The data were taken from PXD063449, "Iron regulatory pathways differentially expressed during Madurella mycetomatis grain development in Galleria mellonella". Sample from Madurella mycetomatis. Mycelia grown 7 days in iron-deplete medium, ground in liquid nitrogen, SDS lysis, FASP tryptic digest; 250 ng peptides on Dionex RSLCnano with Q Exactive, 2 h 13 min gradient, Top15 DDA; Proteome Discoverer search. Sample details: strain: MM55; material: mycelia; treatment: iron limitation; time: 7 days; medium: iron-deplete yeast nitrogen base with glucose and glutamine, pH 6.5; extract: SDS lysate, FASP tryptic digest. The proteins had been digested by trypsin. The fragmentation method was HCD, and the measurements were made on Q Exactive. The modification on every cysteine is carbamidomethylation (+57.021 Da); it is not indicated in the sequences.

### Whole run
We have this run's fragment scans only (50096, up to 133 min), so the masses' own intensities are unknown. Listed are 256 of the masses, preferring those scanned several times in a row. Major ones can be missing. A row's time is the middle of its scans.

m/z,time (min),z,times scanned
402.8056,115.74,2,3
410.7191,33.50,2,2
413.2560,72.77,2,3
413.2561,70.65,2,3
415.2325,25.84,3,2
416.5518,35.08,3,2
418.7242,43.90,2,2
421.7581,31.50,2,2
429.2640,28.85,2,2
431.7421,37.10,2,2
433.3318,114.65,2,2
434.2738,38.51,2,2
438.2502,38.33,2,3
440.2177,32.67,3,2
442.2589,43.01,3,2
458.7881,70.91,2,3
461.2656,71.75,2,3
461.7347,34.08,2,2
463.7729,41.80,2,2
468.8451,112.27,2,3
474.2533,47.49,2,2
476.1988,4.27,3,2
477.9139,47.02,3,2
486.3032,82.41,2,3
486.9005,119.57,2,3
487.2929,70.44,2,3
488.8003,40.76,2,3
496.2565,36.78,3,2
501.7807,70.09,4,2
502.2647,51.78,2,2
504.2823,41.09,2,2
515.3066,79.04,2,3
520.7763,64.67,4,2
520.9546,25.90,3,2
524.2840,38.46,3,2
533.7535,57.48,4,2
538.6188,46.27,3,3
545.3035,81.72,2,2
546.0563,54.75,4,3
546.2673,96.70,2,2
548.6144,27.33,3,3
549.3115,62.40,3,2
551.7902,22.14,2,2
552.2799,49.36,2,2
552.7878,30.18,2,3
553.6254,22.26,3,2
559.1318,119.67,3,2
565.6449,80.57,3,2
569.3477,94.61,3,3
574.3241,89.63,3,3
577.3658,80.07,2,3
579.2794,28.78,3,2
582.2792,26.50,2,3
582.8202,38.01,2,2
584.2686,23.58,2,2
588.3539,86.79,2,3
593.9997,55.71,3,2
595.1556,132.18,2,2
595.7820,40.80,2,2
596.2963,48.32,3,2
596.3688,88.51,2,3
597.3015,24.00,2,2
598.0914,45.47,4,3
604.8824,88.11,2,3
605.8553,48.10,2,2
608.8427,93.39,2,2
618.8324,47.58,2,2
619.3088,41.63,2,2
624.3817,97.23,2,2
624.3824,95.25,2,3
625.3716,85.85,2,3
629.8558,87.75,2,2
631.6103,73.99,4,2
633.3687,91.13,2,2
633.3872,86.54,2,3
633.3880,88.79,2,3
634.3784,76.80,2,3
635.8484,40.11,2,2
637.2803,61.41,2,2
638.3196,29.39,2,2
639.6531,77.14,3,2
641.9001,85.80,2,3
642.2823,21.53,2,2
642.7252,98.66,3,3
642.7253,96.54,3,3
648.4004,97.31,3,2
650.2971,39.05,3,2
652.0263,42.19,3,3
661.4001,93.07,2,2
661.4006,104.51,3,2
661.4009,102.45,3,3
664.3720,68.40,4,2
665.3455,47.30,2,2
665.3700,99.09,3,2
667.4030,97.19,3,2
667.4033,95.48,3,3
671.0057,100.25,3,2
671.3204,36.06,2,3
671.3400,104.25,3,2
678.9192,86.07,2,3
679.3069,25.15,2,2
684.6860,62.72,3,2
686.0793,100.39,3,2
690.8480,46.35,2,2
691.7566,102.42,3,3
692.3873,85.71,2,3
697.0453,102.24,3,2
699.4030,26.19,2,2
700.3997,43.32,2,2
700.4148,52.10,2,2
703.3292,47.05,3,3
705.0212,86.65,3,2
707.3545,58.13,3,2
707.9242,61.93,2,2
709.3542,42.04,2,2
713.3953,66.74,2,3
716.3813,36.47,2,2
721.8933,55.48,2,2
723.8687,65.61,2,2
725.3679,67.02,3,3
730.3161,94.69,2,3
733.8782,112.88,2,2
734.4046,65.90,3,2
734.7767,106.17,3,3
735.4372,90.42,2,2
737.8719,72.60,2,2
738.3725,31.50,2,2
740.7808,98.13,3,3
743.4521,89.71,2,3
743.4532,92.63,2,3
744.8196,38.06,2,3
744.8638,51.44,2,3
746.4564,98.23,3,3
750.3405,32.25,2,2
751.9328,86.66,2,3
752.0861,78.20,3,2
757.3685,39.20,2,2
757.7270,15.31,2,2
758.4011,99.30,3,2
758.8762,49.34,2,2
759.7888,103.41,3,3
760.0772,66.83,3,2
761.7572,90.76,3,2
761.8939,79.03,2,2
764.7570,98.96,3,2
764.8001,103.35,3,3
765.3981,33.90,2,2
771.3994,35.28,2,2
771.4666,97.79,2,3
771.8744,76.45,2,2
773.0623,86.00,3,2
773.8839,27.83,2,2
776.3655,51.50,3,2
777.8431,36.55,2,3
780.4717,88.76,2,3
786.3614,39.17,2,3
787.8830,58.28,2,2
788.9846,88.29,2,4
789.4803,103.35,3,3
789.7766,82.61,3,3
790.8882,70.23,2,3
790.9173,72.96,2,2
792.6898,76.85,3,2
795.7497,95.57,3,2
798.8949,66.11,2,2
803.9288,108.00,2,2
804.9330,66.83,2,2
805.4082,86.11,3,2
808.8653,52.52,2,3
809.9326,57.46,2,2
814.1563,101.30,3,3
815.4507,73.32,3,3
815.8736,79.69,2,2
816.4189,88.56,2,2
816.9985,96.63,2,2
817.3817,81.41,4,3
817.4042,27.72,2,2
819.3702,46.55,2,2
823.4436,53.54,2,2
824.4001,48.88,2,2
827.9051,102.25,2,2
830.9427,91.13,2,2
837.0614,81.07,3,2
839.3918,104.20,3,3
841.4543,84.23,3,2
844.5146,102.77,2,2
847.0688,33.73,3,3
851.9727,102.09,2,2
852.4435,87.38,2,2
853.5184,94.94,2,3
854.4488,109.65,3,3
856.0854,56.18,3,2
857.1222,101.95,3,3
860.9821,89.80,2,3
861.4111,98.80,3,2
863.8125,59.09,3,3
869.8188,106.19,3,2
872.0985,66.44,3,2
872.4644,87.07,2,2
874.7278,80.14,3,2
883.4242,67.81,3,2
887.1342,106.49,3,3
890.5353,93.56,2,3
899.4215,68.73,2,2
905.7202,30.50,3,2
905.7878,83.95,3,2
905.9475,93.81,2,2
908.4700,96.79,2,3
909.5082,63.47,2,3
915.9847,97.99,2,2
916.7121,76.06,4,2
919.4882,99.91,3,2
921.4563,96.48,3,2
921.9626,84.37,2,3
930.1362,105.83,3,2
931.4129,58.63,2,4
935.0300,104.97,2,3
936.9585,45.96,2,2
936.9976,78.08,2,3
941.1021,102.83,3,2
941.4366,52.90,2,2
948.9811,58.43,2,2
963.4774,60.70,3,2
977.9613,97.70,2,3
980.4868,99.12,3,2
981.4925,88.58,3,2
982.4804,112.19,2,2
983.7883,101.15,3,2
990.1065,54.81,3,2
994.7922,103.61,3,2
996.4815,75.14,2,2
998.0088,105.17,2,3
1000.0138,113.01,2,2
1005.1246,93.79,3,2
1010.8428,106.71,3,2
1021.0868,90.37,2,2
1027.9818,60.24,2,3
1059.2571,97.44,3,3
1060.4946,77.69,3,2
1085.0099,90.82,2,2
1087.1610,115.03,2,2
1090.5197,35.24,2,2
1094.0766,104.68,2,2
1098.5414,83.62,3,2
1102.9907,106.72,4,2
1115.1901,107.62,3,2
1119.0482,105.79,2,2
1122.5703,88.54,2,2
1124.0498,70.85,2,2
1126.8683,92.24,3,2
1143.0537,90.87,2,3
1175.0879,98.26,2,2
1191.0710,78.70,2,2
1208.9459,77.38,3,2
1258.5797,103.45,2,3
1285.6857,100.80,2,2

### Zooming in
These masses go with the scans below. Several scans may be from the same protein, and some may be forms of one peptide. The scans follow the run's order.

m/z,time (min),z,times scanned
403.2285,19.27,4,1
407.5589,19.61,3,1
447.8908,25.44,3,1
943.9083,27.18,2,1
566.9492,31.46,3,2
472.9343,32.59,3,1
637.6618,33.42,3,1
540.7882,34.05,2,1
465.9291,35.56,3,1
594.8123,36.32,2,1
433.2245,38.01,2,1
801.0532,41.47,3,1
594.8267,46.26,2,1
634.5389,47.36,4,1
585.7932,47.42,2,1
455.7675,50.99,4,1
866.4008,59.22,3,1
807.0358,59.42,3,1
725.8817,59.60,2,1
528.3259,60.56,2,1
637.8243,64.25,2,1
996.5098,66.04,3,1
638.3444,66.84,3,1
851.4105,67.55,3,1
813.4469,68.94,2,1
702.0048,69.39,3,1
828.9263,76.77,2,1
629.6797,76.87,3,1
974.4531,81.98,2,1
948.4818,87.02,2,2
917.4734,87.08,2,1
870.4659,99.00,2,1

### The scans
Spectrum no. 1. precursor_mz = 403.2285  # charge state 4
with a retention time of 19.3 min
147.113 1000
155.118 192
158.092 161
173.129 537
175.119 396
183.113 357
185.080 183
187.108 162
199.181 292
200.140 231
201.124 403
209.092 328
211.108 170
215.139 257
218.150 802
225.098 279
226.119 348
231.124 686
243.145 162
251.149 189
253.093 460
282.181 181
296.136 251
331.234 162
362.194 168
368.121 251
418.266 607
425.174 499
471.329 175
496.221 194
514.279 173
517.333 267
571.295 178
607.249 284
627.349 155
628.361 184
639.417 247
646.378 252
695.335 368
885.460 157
Peak labels:
* 147.11 = y1
* 199.18 = a2
* 200.14 = y2-H2O
* 201.12 = y2-NH3
* 218.15 = y2
* 331.23 = y3
* 368.12 = internal HDD
* 418.27 = y4
* 517.33 = y5
* 571.30 = y10++
* 628.36 = y6-H2O
* 646.38 = y6
Peptide: ILNKHDDKEVSLAK (very strong, 99%)
From: 26S proteasome regulatory subunit 8 homolog (MMYC01_208432, A0A175VUP0)

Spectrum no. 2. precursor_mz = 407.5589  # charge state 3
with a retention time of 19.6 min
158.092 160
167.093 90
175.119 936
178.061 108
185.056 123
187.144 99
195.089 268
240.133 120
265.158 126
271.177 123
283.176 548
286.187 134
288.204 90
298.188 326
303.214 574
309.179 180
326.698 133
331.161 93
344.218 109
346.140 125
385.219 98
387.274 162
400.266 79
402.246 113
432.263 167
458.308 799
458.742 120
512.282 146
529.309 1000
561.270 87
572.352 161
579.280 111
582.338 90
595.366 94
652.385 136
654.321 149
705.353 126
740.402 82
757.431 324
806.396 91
Peak labels:
* 158.09 = y1-NH3
* 175.12 = y1
* 265.16 = y4++
* 286.19 = y2-NH3
* 303.21 = y2
* 331.16 = b3
* 512.28 = y4-NH3
* 529.31 = y4
* 561.27 = b5-H2O
* 579.28 = b5
Peptide: SKDTFIPEKR (very strong, 99%)
From: cysteine--tRNA ligase (MMYC01_204972, A0A175VYJ3)

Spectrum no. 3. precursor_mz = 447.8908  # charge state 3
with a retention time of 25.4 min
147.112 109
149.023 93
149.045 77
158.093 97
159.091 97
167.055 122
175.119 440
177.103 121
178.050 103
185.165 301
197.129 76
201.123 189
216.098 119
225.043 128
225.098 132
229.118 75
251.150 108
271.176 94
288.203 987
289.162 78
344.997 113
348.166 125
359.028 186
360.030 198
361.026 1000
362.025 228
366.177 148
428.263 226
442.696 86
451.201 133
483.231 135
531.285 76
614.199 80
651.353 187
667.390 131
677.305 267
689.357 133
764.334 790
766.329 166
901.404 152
Peak labels:
* 158.09 = y1-NH3
* 175.12 = y1
* 185.17 = a2
* 201.12 = internal ID-CO
* 225.10 = internal HS
* 229.12 = internal ID
* 251.15 = internal LH
* 271.18 = y2-NH3
* 288.20 = y2
* 366.18 = internal DLH
* 451.20 = y8++
* 677.31 = y6
* 764.33 = y7
* 901.40 = y8
Peptide: VIDLHSGGCDLR (strong, 90%)
From: cysteine--tRNA ligase (MMYC01_204972, A0A175VYJ3)

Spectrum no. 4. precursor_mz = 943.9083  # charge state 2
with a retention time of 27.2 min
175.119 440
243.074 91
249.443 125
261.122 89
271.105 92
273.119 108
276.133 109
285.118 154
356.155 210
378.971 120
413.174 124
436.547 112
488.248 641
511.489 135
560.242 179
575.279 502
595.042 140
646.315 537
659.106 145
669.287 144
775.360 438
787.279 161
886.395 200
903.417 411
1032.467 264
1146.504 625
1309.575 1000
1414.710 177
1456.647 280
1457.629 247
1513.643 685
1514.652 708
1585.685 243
Peak labels:
* 175.12 = y1
* 273.12 = y2-NH3
* 276.13 = internal AGF
* 285.12 = b4-H2O
* 356.16 = b5-H2O
* 413.17 = b6-H2O
* 488.25 = y4
* 560.24 = b7-H2O
* 575.28 = y5
* 646.32 = y6
* 775.36 = y7
* 886.40 = y8-NH3
* 903.42 = y8
* 1032.47 = y9
* 1146.50 = y10
* 1309.58 = y11
* 1456.65 = y12
* 1513.64 = y13
* 1514.65 = y13 isotope
Peptide: GSGTAGFYNEQEASPTDR (very strong, 99%)
From: cysteine--tRNA ligase (MMYC01_204972, A0A175VYJ3)

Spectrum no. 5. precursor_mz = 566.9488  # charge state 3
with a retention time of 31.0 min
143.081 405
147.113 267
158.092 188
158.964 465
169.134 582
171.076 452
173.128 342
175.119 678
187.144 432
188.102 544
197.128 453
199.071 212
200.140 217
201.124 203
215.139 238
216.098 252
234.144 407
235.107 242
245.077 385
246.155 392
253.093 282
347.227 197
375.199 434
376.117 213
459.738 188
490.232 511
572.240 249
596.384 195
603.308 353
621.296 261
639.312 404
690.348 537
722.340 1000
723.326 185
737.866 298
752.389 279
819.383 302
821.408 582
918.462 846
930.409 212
Peak labels:
* 158.09 = y1-NH3
* 173.13 = internal SI-CO
* 175.12 = y1
* 187.14 = a2
* 188.10 = y3++
* 197.13 = b2-H2O
* 201.12 = internal SI
* 215.14 = b2
* 245.08 = internal DE
* 246.16 = y2
* 253.09 = internal DH
* 375.20 = y3
* 490.23 = y4
* 603.31 = y5
* 621.30 = b6-H2O
* 639.31 = b6
* 690.35 = y6
* 752.39 = b7
* 819.38 = y7
* 930.41 = y8-NH3
Peptide: TIDHTALQESIDEAR (very strong, 99%)
From: cysteine--tRNA ligase (MMYC01_204972, A0A175VYJ3)

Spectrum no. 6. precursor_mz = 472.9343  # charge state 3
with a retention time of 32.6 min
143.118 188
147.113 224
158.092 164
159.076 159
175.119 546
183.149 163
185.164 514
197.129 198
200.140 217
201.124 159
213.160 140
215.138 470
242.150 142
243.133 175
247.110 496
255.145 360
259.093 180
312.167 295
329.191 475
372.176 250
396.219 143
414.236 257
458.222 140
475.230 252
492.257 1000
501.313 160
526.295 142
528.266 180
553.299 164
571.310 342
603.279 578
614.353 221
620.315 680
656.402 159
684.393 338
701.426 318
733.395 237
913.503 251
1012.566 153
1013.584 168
Peak labels:
* 158.09 = y1-NH3
* 175.12 = y1
* 200.14 = b2
* 215.14 = internal EL-CO
* 242.15 = internal IQ
* 243.13 = internal EL
* 255.15 = y2-NH3
* 259.09 = internal EE
* 312.17 = y3-NH3
* 329.19 = y3
* 372.18 = internal EEL
* 458.22 = b4
* 475.23 = y4-NH3
* 492.26 = y4
* 553.30 = b5-H2O
* 571.31 = b5
* 620.32 = y5
* 656.40 = a6
* 684.39 = b6
* 733.40 = y6
Peptide: AKEELIIQYGPR (very strong, 99%)
From: Ribosome biogenesis protein tsr1 (MMYC01_202107, A0A175WB42)

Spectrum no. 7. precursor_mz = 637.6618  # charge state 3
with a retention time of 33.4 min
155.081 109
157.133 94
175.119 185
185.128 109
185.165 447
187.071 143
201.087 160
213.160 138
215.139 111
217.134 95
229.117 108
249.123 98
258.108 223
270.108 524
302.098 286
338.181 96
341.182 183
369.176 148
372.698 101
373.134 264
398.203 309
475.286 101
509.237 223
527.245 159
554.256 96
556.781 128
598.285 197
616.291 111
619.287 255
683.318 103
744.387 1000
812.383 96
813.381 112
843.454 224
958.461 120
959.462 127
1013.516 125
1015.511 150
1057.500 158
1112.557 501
Peak labels:
* 185.17 = a2
* 213.16 = b2
* 258.11 = internal GEA
* 270.11 = internal PGD
* 302.10 = internal DGE
* 369.18 = internal PGDV
* 372.70 = y7++
* 373.13 = internal DGEA
* 398.20 = internal PGDK
* 475.29 = y4
* 527.25 = internal PGDKE
* 556.78 = y11++
* 598.29 = internal PGDKEA
* 744.39 = y7
* 843.45 = y8
* 1015.51 = y10
* 1112.56 = y11
Peptide: VLDGEALTPGDVPGDKEAK (strong, 90%)
From: cysteine--tRNA ligase (MMYC01_204972, A0A175VYJ3)

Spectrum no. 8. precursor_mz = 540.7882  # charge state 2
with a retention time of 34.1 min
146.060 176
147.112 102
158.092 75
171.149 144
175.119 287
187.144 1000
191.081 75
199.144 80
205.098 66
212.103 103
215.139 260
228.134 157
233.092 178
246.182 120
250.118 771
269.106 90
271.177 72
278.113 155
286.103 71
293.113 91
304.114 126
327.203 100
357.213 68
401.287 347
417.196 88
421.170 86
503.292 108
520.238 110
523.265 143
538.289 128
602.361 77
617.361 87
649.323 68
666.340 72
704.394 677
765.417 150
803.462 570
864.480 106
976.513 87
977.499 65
Peak labels:
* 158.09 = y1-NH3
* 175.12 = y1
* 250.12 = a2
* 271.18 = y2-NH3
* 278.11 = b2
* 286.10 = internal STD-H2O
* 304.11 = internal STD
* 401.29 = y3
* 417.20 = internal STDI
* 617.36 = y5
* 704.39 = y6
* 803.46 = y7
Peptide: NYVSTDIIR (very strong, 99%)
From: cysteine--tRNA ligase (MMYC01_204972, A0A175VYJ3)

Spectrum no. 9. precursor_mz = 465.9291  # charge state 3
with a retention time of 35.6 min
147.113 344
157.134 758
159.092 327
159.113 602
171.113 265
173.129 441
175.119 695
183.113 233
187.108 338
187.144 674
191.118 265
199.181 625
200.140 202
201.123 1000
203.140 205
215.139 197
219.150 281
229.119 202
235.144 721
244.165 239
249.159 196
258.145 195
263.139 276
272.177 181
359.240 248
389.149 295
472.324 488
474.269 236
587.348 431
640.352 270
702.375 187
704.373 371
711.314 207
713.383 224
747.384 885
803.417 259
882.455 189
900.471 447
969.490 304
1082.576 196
Peak labels:
* 147.11 = y1
* 173.13 = a2
* 183.11 = b2-H2O
* 201.12 = b2
* 258.15 = y2-H2O
* 882.46 = y7
* 969.49 = y8
* 1082.58 = y9
Peptide: VTLLSDSYKLEK (strong, 90%)
From: 26S proteasome regulatory subunit 8 homolog (MMYC01_208432, A0A175VUP0)

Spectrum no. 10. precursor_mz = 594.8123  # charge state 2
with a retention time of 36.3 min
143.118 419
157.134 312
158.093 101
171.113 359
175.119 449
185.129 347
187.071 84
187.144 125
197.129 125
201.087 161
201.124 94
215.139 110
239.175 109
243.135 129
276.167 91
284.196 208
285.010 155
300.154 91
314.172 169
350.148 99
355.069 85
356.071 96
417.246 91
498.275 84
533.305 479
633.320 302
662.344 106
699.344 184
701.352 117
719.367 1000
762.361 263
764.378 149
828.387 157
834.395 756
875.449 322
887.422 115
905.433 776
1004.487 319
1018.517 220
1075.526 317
Peak labels:
* 143.12 = a2
* 157.13 = internal LA-CO
* 158.09 = y1-NH3
* 171.11 = b2
* 175.12 = y1
* 185.13 = internal LA
* 187.07 = internal AD
* 187.14 = internal LT-CO
* 197.13 = internal LT-H2O
* 201.12 = internal SL
* 215.14 = internal LT
* 276.17 = y2
* 284.20 = b3
* 300.15 = internal LAD
* 533.31 = y5
* 662.34 = y6
* 701.35 = y7-H2O
* 719.37 = y7
* 834.40 = y8
* 887.42 = y9-H2O
* 905.43 = y9
* 1018.52 = y10
Peptide: GLLADGEGSLTR (very strong, 99%)
From: cysteine--tRNA ligase (MMYC01_204972, A0A175VYJ3)

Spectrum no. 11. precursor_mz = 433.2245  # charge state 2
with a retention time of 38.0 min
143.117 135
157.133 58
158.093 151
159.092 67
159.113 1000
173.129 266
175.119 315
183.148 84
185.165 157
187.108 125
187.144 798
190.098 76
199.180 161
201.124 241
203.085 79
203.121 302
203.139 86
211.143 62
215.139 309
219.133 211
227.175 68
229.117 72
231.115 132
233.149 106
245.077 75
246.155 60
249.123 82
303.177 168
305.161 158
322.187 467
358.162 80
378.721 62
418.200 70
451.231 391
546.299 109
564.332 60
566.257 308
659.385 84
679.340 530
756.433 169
Peak labels:
* 158.09 = y1-NH3
* 159.11 = a2
* 175.12 = y1
* 187.11 = b2
* 201.12 = internal ID-CO
* 229.12 = internal ID
* 245.08 = internal DE
* 305.16 = y2-NH3
* 322.19 = y2
* 358.16 = internal IDE
* 451.23 = y3
* 566.26 = y4
* 679.34 = y5
Peptide: SVIDEFR (strong, 90%)
From: CBP3-like protein (MMYC01_206154, A0A175W107)

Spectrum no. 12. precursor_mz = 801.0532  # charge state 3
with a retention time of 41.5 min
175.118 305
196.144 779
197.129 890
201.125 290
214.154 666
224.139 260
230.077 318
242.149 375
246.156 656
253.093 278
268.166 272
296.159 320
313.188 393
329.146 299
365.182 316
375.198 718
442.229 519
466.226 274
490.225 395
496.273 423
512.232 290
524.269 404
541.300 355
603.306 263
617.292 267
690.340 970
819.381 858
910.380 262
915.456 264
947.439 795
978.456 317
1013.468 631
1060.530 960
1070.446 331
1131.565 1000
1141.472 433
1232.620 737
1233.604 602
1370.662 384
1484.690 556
Peak labels:
* 175.12 = y1
* 201.13 = internal SI
* 214.15 = a2
* 224.14 = b2-H2O
* 242.15 = b2
* 246.16 = y2
* 253.09 = internal DH
* 296.16 = b3-NH3
* 313.19 = b3
* 375.20 = y3
* 442.23 = internal ALQE
* 490.23 = y4
* 603.31 = y5
* 690.34 = y6
* 819.38 = y7
* 947.44 = y8
* 1013.47 = b18++
* 1060.53 = y9
* 1131.57 = y10
* 1232.62 = y11
* 1484.69 = y13
Peptide: QLACTQTIDHTALQESIDEAR via the M+1 peak (very strong, 99%)
From: cysteine--tRNA ligase (MMYC01_204972, A0A175VYJ3)

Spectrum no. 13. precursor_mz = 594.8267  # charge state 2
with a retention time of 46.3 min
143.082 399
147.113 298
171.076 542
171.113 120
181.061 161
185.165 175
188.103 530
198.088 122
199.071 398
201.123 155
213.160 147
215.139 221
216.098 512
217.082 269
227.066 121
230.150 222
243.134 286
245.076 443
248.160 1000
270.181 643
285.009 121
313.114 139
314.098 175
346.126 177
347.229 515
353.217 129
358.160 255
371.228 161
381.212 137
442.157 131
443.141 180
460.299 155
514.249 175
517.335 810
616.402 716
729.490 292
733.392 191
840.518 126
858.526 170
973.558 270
Peak labels:
* 147.11 = y1
* 171.11 = internal GL
* 185.17 = internal LV-CO
* 188.10 = a2
* 198.09 = b2-H2O
* 199.07 = b2-NH3
* 201.12 = internal VT
* 213.16 = internal LV
* 215.14 = internal EL-CO
* 216.10 = b2
* 217.08 = internal TD
* 227.07 = internal DE-H2O
* 230.15 = y2-H2O
* 243.13 = internal EL
* 245.08 = internal DE
* 248.16 = y2
* 270.18 = internal LVG
* 313.11 = b3-H2O
* 314.10 = b3-NH3
* 346.13 = internal TDE
* 347.23 = y3
* 358.16 = internal DEL
* 371.23 = internal GLVT
* 442.16 = b4-H2O
* 443.14 = b4-NH3
* 517.34 = y5
* 616.40 = y6
* 729.49 = y7
* 840.52 = y8-H2O
* 858.53 = y8
* 973.56 = y9
Peptide: NTDELVGLVTK (very strong, 99%)
From: PCI domain-containing protein (MMYC01_205542, A0A175VVC3)

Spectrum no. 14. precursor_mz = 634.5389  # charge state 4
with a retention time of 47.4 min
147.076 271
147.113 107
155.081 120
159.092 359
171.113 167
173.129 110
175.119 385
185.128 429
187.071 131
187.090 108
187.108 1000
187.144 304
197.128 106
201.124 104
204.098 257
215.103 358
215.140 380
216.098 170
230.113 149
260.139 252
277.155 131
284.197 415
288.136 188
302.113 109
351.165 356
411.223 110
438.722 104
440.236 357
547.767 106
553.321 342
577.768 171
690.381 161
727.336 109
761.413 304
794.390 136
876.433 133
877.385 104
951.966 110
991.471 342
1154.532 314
Peak labels:
* 155.08 = internal GP
* 159.09 = imm(W)
* 171.11 = internal LG
* 173.13 = internal VT-CO
* 175.12 = y1
* 187.07 = internal DA
* 187.11 = a2
* 201.12 = internal VT
* 215.10 = b2
* 260.14 = internal TW-CO
* 288.14 = internal TW
* 438.72 = y8++
* 440.24 = y4
* 553.32 = y5
* 577.77 = y10++
* 690.38 = y6
* 727.34 = y13++
* 761.41 = y7
* 876.43 = y8
* 877.39 = y16-H2O++
* 991.47 = y9
* 1154.53 = y10
Peptide: DVVTWYTCGPTTYDDAHLGHAR (strong, 90%)
From: cysteine--tRNA ligase (MMYC01_204972, A0A175VYJ3)

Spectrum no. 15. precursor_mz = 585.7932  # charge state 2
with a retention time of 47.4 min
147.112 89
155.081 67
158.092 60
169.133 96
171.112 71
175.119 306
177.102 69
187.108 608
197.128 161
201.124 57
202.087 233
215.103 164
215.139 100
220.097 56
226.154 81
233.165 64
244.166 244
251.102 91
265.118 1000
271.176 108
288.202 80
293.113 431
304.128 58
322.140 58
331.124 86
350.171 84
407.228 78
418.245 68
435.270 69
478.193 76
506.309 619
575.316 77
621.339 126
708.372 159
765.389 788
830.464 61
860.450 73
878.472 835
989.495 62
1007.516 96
Peak labels:
* 158.09 = y1-NH3
* 171.11 = internal LG
* 175.12 = y1
* 265.12 = a2
* 271.18 = y2-NH3
* 288.20 = y2
* 293.11 = b2
* 331.12 = internal GSDA
* 418.25 = y3-NH3
* 435.27 = y3
* 506.31 = y4
* 621.34 = y5
* 708.37 = y6
* 765.39 = y7
* 878.47 = y8
* 1007.52 = y9
Peptide: YELGSDAFIR (very strong, 99%)
From: PCI domain-containing protein (MMYC01_205542, A0A175VVC3)

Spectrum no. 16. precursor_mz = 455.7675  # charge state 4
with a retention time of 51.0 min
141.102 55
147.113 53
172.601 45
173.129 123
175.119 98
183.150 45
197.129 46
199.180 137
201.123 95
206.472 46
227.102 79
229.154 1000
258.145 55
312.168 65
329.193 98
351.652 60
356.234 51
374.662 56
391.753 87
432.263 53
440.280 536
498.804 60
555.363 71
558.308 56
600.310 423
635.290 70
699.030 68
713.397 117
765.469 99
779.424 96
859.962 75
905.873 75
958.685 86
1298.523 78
Peak labels:
* 175.12 = y1
* 312.17 = y3-NH3
* 329.19 = y3
* 356.23 = y6++
* 391.75 = y7++
* 440.28 = y8++
* 600.31 = b5
* 713.40 = b6
* 765.47 = y7-NH3
Peptide: TNRLDILDPALLRPGR (strong, 90%)
From: 26S proteasome regulatory subunit 8 homolog (MMYC01_208432, A0A175VUP0)

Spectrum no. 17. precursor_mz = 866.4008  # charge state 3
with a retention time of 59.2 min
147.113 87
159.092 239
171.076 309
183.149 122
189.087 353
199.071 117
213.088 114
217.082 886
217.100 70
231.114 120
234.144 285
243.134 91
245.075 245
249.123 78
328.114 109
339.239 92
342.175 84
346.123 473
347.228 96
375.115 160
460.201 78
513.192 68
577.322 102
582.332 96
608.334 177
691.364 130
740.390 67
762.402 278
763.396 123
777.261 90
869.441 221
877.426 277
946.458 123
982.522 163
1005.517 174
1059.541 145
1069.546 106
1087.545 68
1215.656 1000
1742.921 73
Peak labels:
* 147.11 = y1
* 159.09 = imm(W)
* 189.09 = a2
* 199.07 = b2-H2O
* 217.08 = b2
* 234.14 = y2
* 243.13 = internal EI
* 245.08 = internal DE
* 328.11 = b3-H2O
* 339.24 = internal PLK
* 346.12 = b3
* 347.23 = y3
* 375.12 = internal DSDG
* 577.32 = y5
* 608.33 = y12++
* 691.36 = y7
* 762.40 = y8
* 877.43 = y9
* 1005.52 = y10
* 1215.66 = y12
Peptide: TDEFSEWDSDGIPLKDAGGTEISK (strong, 90%)
From: cysteine--tRNA ligase (MMYC01_204972, A0A175VYJ3)

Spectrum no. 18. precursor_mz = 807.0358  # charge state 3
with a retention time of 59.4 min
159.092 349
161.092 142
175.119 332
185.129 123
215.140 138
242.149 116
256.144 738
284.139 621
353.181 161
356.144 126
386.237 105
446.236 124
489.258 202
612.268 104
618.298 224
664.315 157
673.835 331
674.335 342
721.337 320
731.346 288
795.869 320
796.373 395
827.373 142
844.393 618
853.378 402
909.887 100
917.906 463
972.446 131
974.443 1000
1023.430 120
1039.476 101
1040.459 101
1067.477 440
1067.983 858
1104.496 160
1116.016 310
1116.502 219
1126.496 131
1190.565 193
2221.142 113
Peak labels:
* 159.09 = imm(W)
* 161.09 = a2
* 175.12 = y1
* 256.14 = internal PW-CO
* 284.14 = internal PW
* 356.14 = internal PEE
* 489.26 = y3
* 618.30 = y4
* 673.84 = y10++
* 674.34 = y10++ isotope
* 731.35 = y11++
* 795.87 = y12++
* 796.37 = y12++ isotope
* 827.37 = y6-NH3
* 844.39 = y6
* 853.38 = y13++
* 917.91 = y14++
* 972.45 = y7
* 974.44 = y15++
* 1067.48 = y16++
* 1067.98 = y16++ isotope
* 1116.02 = y17++
* 1190.57 = y9
Peptide: TSPWLEDEDRAFQPEEWQR (very strong, 99%)
From: Ribosome biogenesis protein tsr1 (MMYC01_202107, A0A175WB42)

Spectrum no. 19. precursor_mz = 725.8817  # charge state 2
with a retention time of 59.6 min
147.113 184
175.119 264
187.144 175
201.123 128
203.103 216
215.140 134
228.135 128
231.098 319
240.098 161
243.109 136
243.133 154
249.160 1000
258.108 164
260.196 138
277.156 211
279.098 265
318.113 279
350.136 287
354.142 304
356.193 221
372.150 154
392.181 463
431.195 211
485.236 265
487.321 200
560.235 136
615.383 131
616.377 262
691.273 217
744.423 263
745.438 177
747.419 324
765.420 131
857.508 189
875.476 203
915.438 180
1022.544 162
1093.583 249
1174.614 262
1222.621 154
Peak labels:
* 147.11 = y1
* 249.16 = a2
* 260.20 = y2
* 277.16 = b2
* 318.11 = internal DAM
* 350.14 = internal YDA
* 354.14 = internal EQN-H2O
* 356.19 = internal QNL
* 372.15 = internal EQN
* 392.18 = b3
* 431.20 = internal DAML
* 485.24 = internal LEQN
* 487.32 = y4
* 615.38 = y5
* 744.42 = y6
* 857.51 = y7
* 1174.61 = y10
Peptide: LYDAMLEQNLIK (very strong, 99%)
From: PCI domain-containing protein (MMYC01_205542, A0A175VVC3)
Likely co-fragmented peptide: TEEAFQMAVASLR, 2+, precursor 726.86. Ions: y1 175.12, b2 231.10, y6 616.38, y7 747.42, y8 875.48, y9 1022.54, y10 1093.58, y11 1222.62

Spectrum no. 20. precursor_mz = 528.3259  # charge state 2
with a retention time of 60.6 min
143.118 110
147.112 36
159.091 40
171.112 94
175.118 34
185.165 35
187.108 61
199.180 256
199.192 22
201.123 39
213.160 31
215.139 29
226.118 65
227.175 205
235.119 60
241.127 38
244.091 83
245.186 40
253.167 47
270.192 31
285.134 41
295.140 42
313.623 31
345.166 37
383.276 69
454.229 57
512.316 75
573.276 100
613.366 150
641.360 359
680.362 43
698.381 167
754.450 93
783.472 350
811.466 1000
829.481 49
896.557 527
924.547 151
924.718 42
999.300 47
Peak labels:
* 143.12 = internal LG-CO
* 171.11 = internal LG
* 199.18 = a2
* 227.18 = b2
* 245.19 = y2
* 270.19 = internal LR
* 383.28 = b3
* 512.32 = b4
* 613.37 = a5
* 641.36 = b5
* 754.45 = b6
* 783.47 = a7
* 811.47 = b7
* 829.48 = y7
* 896.56 = a8
* 924.55 = b8
Peptide: LLREELGLL (very strong, 99%)
From: 26S proteasome regulatory subunit 8 homolog (MMYC01_208432, A0A175VUP0)

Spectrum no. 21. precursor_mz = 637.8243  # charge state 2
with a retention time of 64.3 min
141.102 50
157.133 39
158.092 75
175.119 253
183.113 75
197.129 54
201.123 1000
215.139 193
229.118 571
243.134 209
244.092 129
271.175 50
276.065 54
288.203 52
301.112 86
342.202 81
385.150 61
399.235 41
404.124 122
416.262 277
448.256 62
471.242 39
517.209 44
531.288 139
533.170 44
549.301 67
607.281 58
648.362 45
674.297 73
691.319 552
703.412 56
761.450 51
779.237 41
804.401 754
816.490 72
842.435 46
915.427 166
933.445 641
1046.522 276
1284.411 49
Peak labels:
* 158.09 = y1-NH3
* 175.12 = y1
* 201.12 = a2
* 215.14 = internal LE-CO
* 229.12 = b2
* 243.13 = internal LE
* 244.09 = internal DQ
* 271.18 = y2-NH3
* 276.07 = internal CD
* 288.20 = y2
* 342.20 = b3
* 399.24 = y3-NH3
* 404.12 = internal CDQ
* 416.26 = y3
* 471.24 = b4
* 517.21 = internal LCDQ
* 531.29 = y4
* 674.30 = y5-NH3
* 691.32 = y5
* 804.40 = y6
* 915.43 = y7-H2O
* 933.45 = y7
* 1046.52 = y8
Peptide: DLLELCDQLR (very strong, 99%)
From: cysteine--tRNA ligase (MMYC01_204972, A0A175VYJ3)

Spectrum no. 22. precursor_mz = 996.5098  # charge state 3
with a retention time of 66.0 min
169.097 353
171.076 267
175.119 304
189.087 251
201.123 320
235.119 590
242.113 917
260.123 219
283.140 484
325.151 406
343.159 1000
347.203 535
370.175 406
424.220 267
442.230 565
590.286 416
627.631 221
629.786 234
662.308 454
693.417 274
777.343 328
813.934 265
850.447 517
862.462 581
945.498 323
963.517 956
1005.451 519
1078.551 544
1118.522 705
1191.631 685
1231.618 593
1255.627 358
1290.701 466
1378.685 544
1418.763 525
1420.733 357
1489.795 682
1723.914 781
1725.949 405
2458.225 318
Peak labels:
* 171.08 = b2-H2O
* 175.12 = y1
* 189.09 = b2
* 201.12 = internal TV
* 235.12 = internal PH
* 242.11 = b3-H2O
* 260.12 = b3
* 343.16 = b4-H2O
* 347.20 = y3
* 442.23 = b5-H2O
* 590.29 = y5
* 813.93 = y14++
* 850.45 = y7
* 862.46 = y15++
* 945.50 = y8-H2O
* 963.52 = y8
* 1078.55 = y9
* 1191.63 = y10
* 1290.70 = y11
* 1418.76 = y12
* 1489.80 = y13
* 1723.91 = y15
Peptide: TSATVQAAAGSDTTPHAQVLDLFIQDTAR via the M+2 peak (strong, 90%)
From: cysteine--tRNA ligase (MMYC01_204972, A0A175VYJ3)

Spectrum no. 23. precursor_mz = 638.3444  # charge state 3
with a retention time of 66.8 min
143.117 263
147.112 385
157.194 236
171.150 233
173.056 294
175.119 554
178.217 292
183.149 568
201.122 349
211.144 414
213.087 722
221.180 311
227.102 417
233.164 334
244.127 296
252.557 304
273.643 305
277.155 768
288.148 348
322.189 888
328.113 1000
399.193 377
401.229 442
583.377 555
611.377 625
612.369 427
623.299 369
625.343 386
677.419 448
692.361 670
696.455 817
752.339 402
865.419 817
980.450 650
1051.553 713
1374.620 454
Peak labels:
* 147.11 = y1
* 201.12 = b3++
* 288.15 = b2
* 328.11 = internal PDD
* 401.23 = b3
* 583.38 = a5
* 611.38 = b5
* 692.36 = y6
* 1051.55 = b9
Peptide: MRLPLLPDDVAPETFAK (strong, 90%)
From: cysteine--tRNA ligase (MMYC01_204972, A0A175VYJ3)

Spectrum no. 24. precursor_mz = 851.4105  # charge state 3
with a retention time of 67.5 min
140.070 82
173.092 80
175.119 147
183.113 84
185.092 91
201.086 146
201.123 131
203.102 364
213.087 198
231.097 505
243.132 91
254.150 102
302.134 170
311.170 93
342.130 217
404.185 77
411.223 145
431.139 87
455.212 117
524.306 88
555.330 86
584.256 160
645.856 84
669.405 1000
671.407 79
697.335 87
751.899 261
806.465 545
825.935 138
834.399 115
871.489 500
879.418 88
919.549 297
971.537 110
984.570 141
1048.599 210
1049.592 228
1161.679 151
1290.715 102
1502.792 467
Peak labels:
* 173.09 = internal EA-CO
* 175.12 = y1
* 201.09 = internal EA
* 203.10 = a2
* 213.09 = b2-H2O
* 231.10 = b2
* 243.13 = internal LE
* 302.13 = b3
* 311.17 = internal PNV
* 342.13 = internal PDE
* 431.14 = internal AEDD
* 455.21 = internal PDEI
* 555.33 = y5-NH3
* 584.26 = internal PDEIE
* 645.86 = y11++
* 669.41 = y6
* 697.34 = internal PDEIEL
* 751.90 = y13++
* 806.47 = y7
* 919.55 = y8
* 1048.60 = y9
* 1161.68 = y10
* 1290.72 = y11
* 1502.79 = y13
Peptide: TEAEDDLEFPDEIELHPNVLAR (strong, 90%)
From: Ribosome biogenesis protein tsr1 (MMYC01_202107, A0A175WB42)

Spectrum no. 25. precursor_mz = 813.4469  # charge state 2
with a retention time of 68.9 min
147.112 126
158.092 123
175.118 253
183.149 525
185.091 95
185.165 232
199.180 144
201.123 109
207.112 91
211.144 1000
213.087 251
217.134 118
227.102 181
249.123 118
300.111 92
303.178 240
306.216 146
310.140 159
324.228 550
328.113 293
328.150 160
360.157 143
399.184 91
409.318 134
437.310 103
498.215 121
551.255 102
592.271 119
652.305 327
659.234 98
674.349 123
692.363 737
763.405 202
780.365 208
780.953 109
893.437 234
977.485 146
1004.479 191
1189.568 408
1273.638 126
Peak labels:
* 147.11 = y1
* 183.15 = a2
* 185.09 = internal PD-CO
* 201.12 = y2-NH3
* 211.14 = b2
* 213.09 = internal PD
* 227.10 = internal PE
* 249.12 = internal TF
* 306.22 = b3-H2O
* 310.14 = internal PET-H2O
* 324.23 = b3
* 328.11 = internal PDD
* 328.15 = internal PET
* 399.18 = internal APET
* 409.32 = a4
* 437.31 = b4
* 674.35 = y6-H2O
* 692.36 = y6
* 763.41 = y7
* 977.49 = y9
* 1189.57 = y11
Peptide: LPLLPDDVAPETFAK (strong, 90%)
From: cysteine--tRNA ligase (MMYC01_204972, A0A175VYJ3)

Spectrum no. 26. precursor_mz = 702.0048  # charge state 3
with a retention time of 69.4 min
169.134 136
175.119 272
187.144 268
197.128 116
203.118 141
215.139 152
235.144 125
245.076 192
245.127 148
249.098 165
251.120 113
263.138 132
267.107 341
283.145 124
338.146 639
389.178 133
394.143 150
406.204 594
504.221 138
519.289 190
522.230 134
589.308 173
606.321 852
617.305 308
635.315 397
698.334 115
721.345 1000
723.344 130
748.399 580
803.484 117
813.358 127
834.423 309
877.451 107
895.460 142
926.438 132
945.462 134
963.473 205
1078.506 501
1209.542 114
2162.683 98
Peak labels:
* 175.12 = y1
* 245.08 = internal DE
* 245.13 = y2-NH3
* 249.10 = b2-H2O
* 267.11 = b2
* 338.15 = b3
* 389.18 = y4-NH3
* 394.14 = internal FMD
* 406.20 = y4
* 504.22 = b5-H2O
* 519.29 = y5
* 522.23 = b5
* 606.32 = y6
* 617.31 = b6-H2O
* 635.32 = b6
* 721.35 = y7
* 748.40 = b7
* 877.45 = b8-H2O
* 895.46 = b8
* 945.46 = y9-H2O
* 963.47 = y9
* 1078.51 = y10
* 1209.54 = y11
Peptide: EHAPSIIFMDEIDSIGSSR (very strong, 99%)
From: 26S proteasome regulatory subunit 8 homolog (MMYC01_208432, A0A175VUP0)

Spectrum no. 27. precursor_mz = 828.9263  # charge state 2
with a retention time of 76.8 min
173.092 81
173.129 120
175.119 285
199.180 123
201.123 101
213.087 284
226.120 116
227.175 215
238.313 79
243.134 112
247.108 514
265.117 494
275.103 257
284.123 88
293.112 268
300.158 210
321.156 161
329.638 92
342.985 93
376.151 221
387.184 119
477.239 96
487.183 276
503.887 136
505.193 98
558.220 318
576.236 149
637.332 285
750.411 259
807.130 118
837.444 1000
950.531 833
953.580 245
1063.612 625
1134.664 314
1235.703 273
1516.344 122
Peak labels:
* 173.09 = internal TA
* 173.13 = internal IS-CO
* 175.12 = y1
* 199.18 = internal LI-CO
* 201.12 = internal IS
* 227.18 = internal LI
* 243.13 = internal EL
* 265.12 = a2
* 275.10 = b2-H2O
* 293.11 = b2
* 321.16 = y2-NH3
* 387.18 = internal SLGE
* 505.19 = b4-H2O
* 576.24 = b5-H2O
* 637.33 = y5
* 750.41 = y6
* 837.44 = y7
* 950.53 = y8
* 1063.61 = y9
* 1134.66 = y10
* 1235.70 = y11
Peptide: EYETALISLGELYR (very strong, 99%)
From: PCI domain-containing protein (MMYC01_205542, A0A175VVC3)

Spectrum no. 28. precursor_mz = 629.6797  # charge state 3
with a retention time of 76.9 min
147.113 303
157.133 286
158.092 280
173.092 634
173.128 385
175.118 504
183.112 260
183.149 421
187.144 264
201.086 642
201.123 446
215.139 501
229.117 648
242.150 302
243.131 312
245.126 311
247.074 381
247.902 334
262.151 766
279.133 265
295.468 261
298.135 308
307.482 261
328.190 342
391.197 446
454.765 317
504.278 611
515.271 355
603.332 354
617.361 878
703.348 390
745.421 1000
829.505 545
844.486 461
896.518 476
Peak labels:
* 158.09 = y1-NH3
* 175.12 = y1
* 245.13 = y2-NH3
* 247.07 = b2
* 262.15 = y2
* 391.20 = y3
* 504.28 = y4
* 617.36 = y5
* 745.42 = y6
* 844.49 = y7
Peptide: MDDKLVLVEVQLLESR (very strong, 99%)
From: PCI domain-containing protein (MMYC01_205542, A0A175VVC3)

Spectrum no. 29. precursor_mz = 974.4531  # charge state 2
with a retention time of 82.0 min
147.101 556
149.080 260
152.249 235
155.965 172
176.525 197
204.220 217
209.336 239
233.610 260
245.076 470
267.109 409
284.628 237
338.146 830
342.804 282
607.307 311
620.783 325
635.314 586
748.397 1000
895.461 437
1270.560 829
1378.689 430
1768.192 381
Against scan 26, this peptide measures about 156.10 Da lighter. Shared peaks include that scan's b2, b3, b6, b7 and b8.
Peak labels:
* 245.08 = internal DE
* 267.11 = b2
* 338.15 = b3
* 635.31 = b6
* 748.40 = b7
* 895.46 = b8
* 1270.56 = b11
Peptide: EHAPSIIFMDEIDSIGSS (strong, 90%)
From: 26S proteasome regulatory subunit 8 homolog (MMYC01_208432, A0A175VUP0)

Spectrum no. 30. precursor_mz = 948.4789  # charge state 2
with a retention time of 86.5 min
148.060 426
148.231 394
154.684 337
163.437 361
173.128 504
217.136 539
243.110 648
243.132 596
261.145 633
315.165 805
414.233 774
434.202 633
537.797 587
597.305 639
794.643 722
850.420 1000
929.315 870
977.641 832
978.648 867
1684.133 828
Peak labels:
* 148.06 = y1
* 173.13 = a2
* 243.13 = y2-H2O
* 261.15 = y2
* 315.17 = b3
* 414.23 = b4
Peptide: LSNVVDVLYTNQASMLE (moderate, 70%); alternatively another sequence or form (very weak, 30%)
From: PCI domain-containing protein (MMYC01_205542, A0A175VVC3), if the peptide is right

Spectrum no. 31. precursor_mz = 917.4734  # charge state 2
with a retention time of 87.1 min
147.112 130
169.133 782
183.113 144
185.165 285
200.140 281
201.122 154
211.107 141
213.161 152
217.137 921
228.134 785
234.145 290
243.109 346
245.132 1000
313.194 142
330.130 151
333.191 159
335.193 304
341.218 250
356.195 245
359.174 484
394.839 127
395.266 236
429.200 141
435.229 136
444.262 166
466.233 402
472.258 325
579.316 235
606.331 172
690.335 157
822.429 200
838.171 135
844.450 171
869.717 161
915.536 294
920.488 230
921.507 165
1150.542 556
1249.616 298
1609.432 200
Peak labels:
* 147.11 = y1
* 185.17 = internal LV-CO
* 200.14 = internal LN-CO
* 213.16 = internal LV
* 217.14 = a2
* 228.13 = internal LN
* 234.15 = y2
* 243.11 = internal NQ
* 245.13 = b2
* 330.13 = internal VDD
* 335.19 = y3
* 341.22 = internal LNL
* 356.20 = internal NQL
* 359.17 = internal MLN
* 429.20 = internal VDDV
* 444.26 = a4
* 466.23 = y4
* 472.26 = b4
* 579.32 = y5
* 920.49 = y8
* 1150.54 = y10
* 1249.62 = y11
Peptide: IMLNLVDDVNQLMTSK (very strong, 98%)
From: PCI domain-containing protein (MMYC01_205542, A0A175VVC3)

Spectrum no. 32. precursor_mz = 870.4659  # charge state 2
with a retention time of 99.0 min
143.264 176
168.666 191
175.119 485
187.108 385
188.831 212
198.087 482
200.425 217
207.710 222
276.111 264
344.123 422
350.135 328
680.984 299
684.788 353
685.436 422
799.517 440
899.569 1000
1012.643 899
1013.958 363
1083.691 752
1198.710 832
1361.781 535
Peak labels:
* 175.12 = y1
* 198.09 = b2-H2O
* 350.14 = internal YDA
* 685.44 = y6
* 899.57 = y8
* 1012.64 = y9
* 1083.69 = y10
* 1198.71 = y11
* 1361.78 = y12
Peptide: QSYYDALTLINGLLR (very strong, 99%)
From: PCI domain-containing protein (MMYC01_205542, A0A175VVC3)

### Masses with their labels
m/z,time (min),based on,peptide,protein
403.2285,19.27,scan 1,ILNKHDDKEVSLAK,26S proteasome regulatory subunit 8 homolog (A0A175VUP0)
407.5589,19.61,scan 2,SKDTFIPEKR,cysteine--tRNA ligase (A0A175VYJ3)
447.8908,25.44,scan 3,VIDLHSGGCDLR,cysteine--tRNA ligase (A0A175VYJ3)
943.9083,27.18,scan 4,GSGTAGFYNEQEASPTDR,cysteine--tRNA ligase (A0A175VYJ3)
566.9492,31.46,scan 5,TIDHTALQESIDEAR,cysteine--tRNA ligase (A0A175VYJ3)
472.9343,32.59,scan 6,AKEELIIQYGPR,Ribosome biogenesis protein tsr1 (A0A175WB42)
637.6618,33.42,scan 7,VLDGEALTPGDVPGDKEAK,cysteine--tRNA ligase (A0A175VYJ3)
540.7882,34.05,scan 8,NYVSTDIIR,cysteine--tRNA ligase (A0A175VYJ3)
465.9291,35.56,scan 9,VTLLSDSYKLEK,26S proteasome regulatory subunit 8 homolog (A0A175VUP0)
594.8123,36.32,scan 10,GLLADGEGSLTR,cysteine--tRNA ligase (A0A175VYJ3)
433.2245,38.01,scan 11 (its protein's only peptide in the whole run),SVIDEFR,CBP3-like protein (A0A175W107) (rests on one peptide)
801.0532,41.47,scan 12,QLACTQTIDHTALQESIDEAR via the M+1 peak,cysteine--tRNA ligase (A0A175VYJ3)
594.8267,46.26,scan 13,NTDELVGLVTK,PCI domain-containing protein (A0A175VVC3)
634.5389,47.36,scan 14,DVVTWYTCGPTTYDDAHLGHAR,cysteine--tRNA ligase (A0A175VYJ3)
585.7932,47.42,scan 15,YELGSDAFIR,PCI domain-containing protein (A0A175VVC3)
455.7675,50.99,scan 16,TNRLDILDPALLRPGR,26S proteasome regulatory subunit 8 homolog (A0A175VUP0)
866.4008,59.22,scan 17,TDEFSEWDSDGIPLKDAGGTEISK,cysteine--tRNA ligase (A0A175VYJ3)
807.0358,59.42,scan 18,TSPWLEDEDRAFQPEEWQR,Ribosome biogenesis protein tsr1 (A0A175WB42)
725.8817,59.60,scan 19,LYDAMLEQNLIK,PCI domain-containing protein (A0A175VVC3)
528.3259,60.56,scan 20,LLREELGLL,26S proteasome regulatory subunit 8 homolog (A0A175VUP0)
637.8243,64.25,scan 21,DLLELCDQLR,cysteine--tRNA ligase (A0A175VYJ3)
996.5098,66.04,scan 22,TSATVQAAAGSDTTPHAQVLDLFIQDTAR via the M+2 peak,cysteine--tRNA ligase (A0A175VYJ3)
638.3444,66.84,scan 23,MRLPLLPDDVAPETFAK,cysteine--tRNA ligase (A0A175VYJ3)
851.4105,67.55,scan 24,TEAEDDLEFPDEIELHPNVLAR,Ribosome biogenesis protein tsr1 (A0A175WB42)
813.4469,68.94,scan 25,LPLLPDDVAPETFAK,cysteine--tRNA ligase (A0A175VYJ3)
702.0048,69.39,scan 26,EHAPSIIFMDEIDSIGSSR,26S proteasome regulatory subunit 8 homolog (A0A175VUP0)
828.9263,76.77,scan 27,EYETALISLGELYR,PCI domain-containing protein (A0A175VVC3)
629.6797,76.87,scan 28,MDDKLVLVEVQLLESR,PCI domain-containing protein (A0A175VVC3)
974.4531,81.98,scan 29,EHAPSIIFMDEIDSIGSS,26S proteasome regulatory subunit 8 homolog (A0A175VUP0)
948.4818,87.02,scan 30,LSNVVDVLYTNQASMLE (uncertain),"PCI domain-containing protein (A0A175VVC3), if the peptide is right"
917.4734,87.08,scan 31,IMLNLVDDVNQLMTSK,PCI domain-containing protein (A0A175VVC3)
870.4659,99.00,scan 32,QSYYDALTLINGLLR,PCI domain-containing protein (A0A175VVC3)

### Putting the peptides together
- Scans 1, 9, 16, 20, 26 and 29: 6 peptides of 26S proteasome regulatory subunit 8 homolog (MMYC01_208432, A0A175VUP0). These scans cover residues 41-49, 97-108, 223-241, 278-293 and 373-386 of its 389 residues.
- Scans 2, 3, 4, 5, 7, 8, 10, 12, 14, 17, 21, 22, 23 and 25: 14 peptides of cysteine--tRNA ligase (MMYC01_204972, A0A175VYJ3). These scans cover residues 37-77, 144-160, 169-187, 322-333, 382-393, 503-520, 623-643, 649-677, 687-696 and 771-794 of its 821 residues.
- Scans 6, 18 and 24: 3 peptides of Ribosome biogenesis protein tsr1 (MMYC01_202107, A0A175WB42). These scans cover residues 132-153, 167-185 and 266-277 of its 476 residues.
- Scans 13, 15, 19, 27, 28, 31 and 32: 7 peptides of PCI domain-containing protein (MMYC01_205542, A0A175VVC3). These scans cover residues 45-58, 62-72, 141-155, 160-175, 259-274, 311-320 and 326-337 of its 423 residues. Scan 30 may belong here too.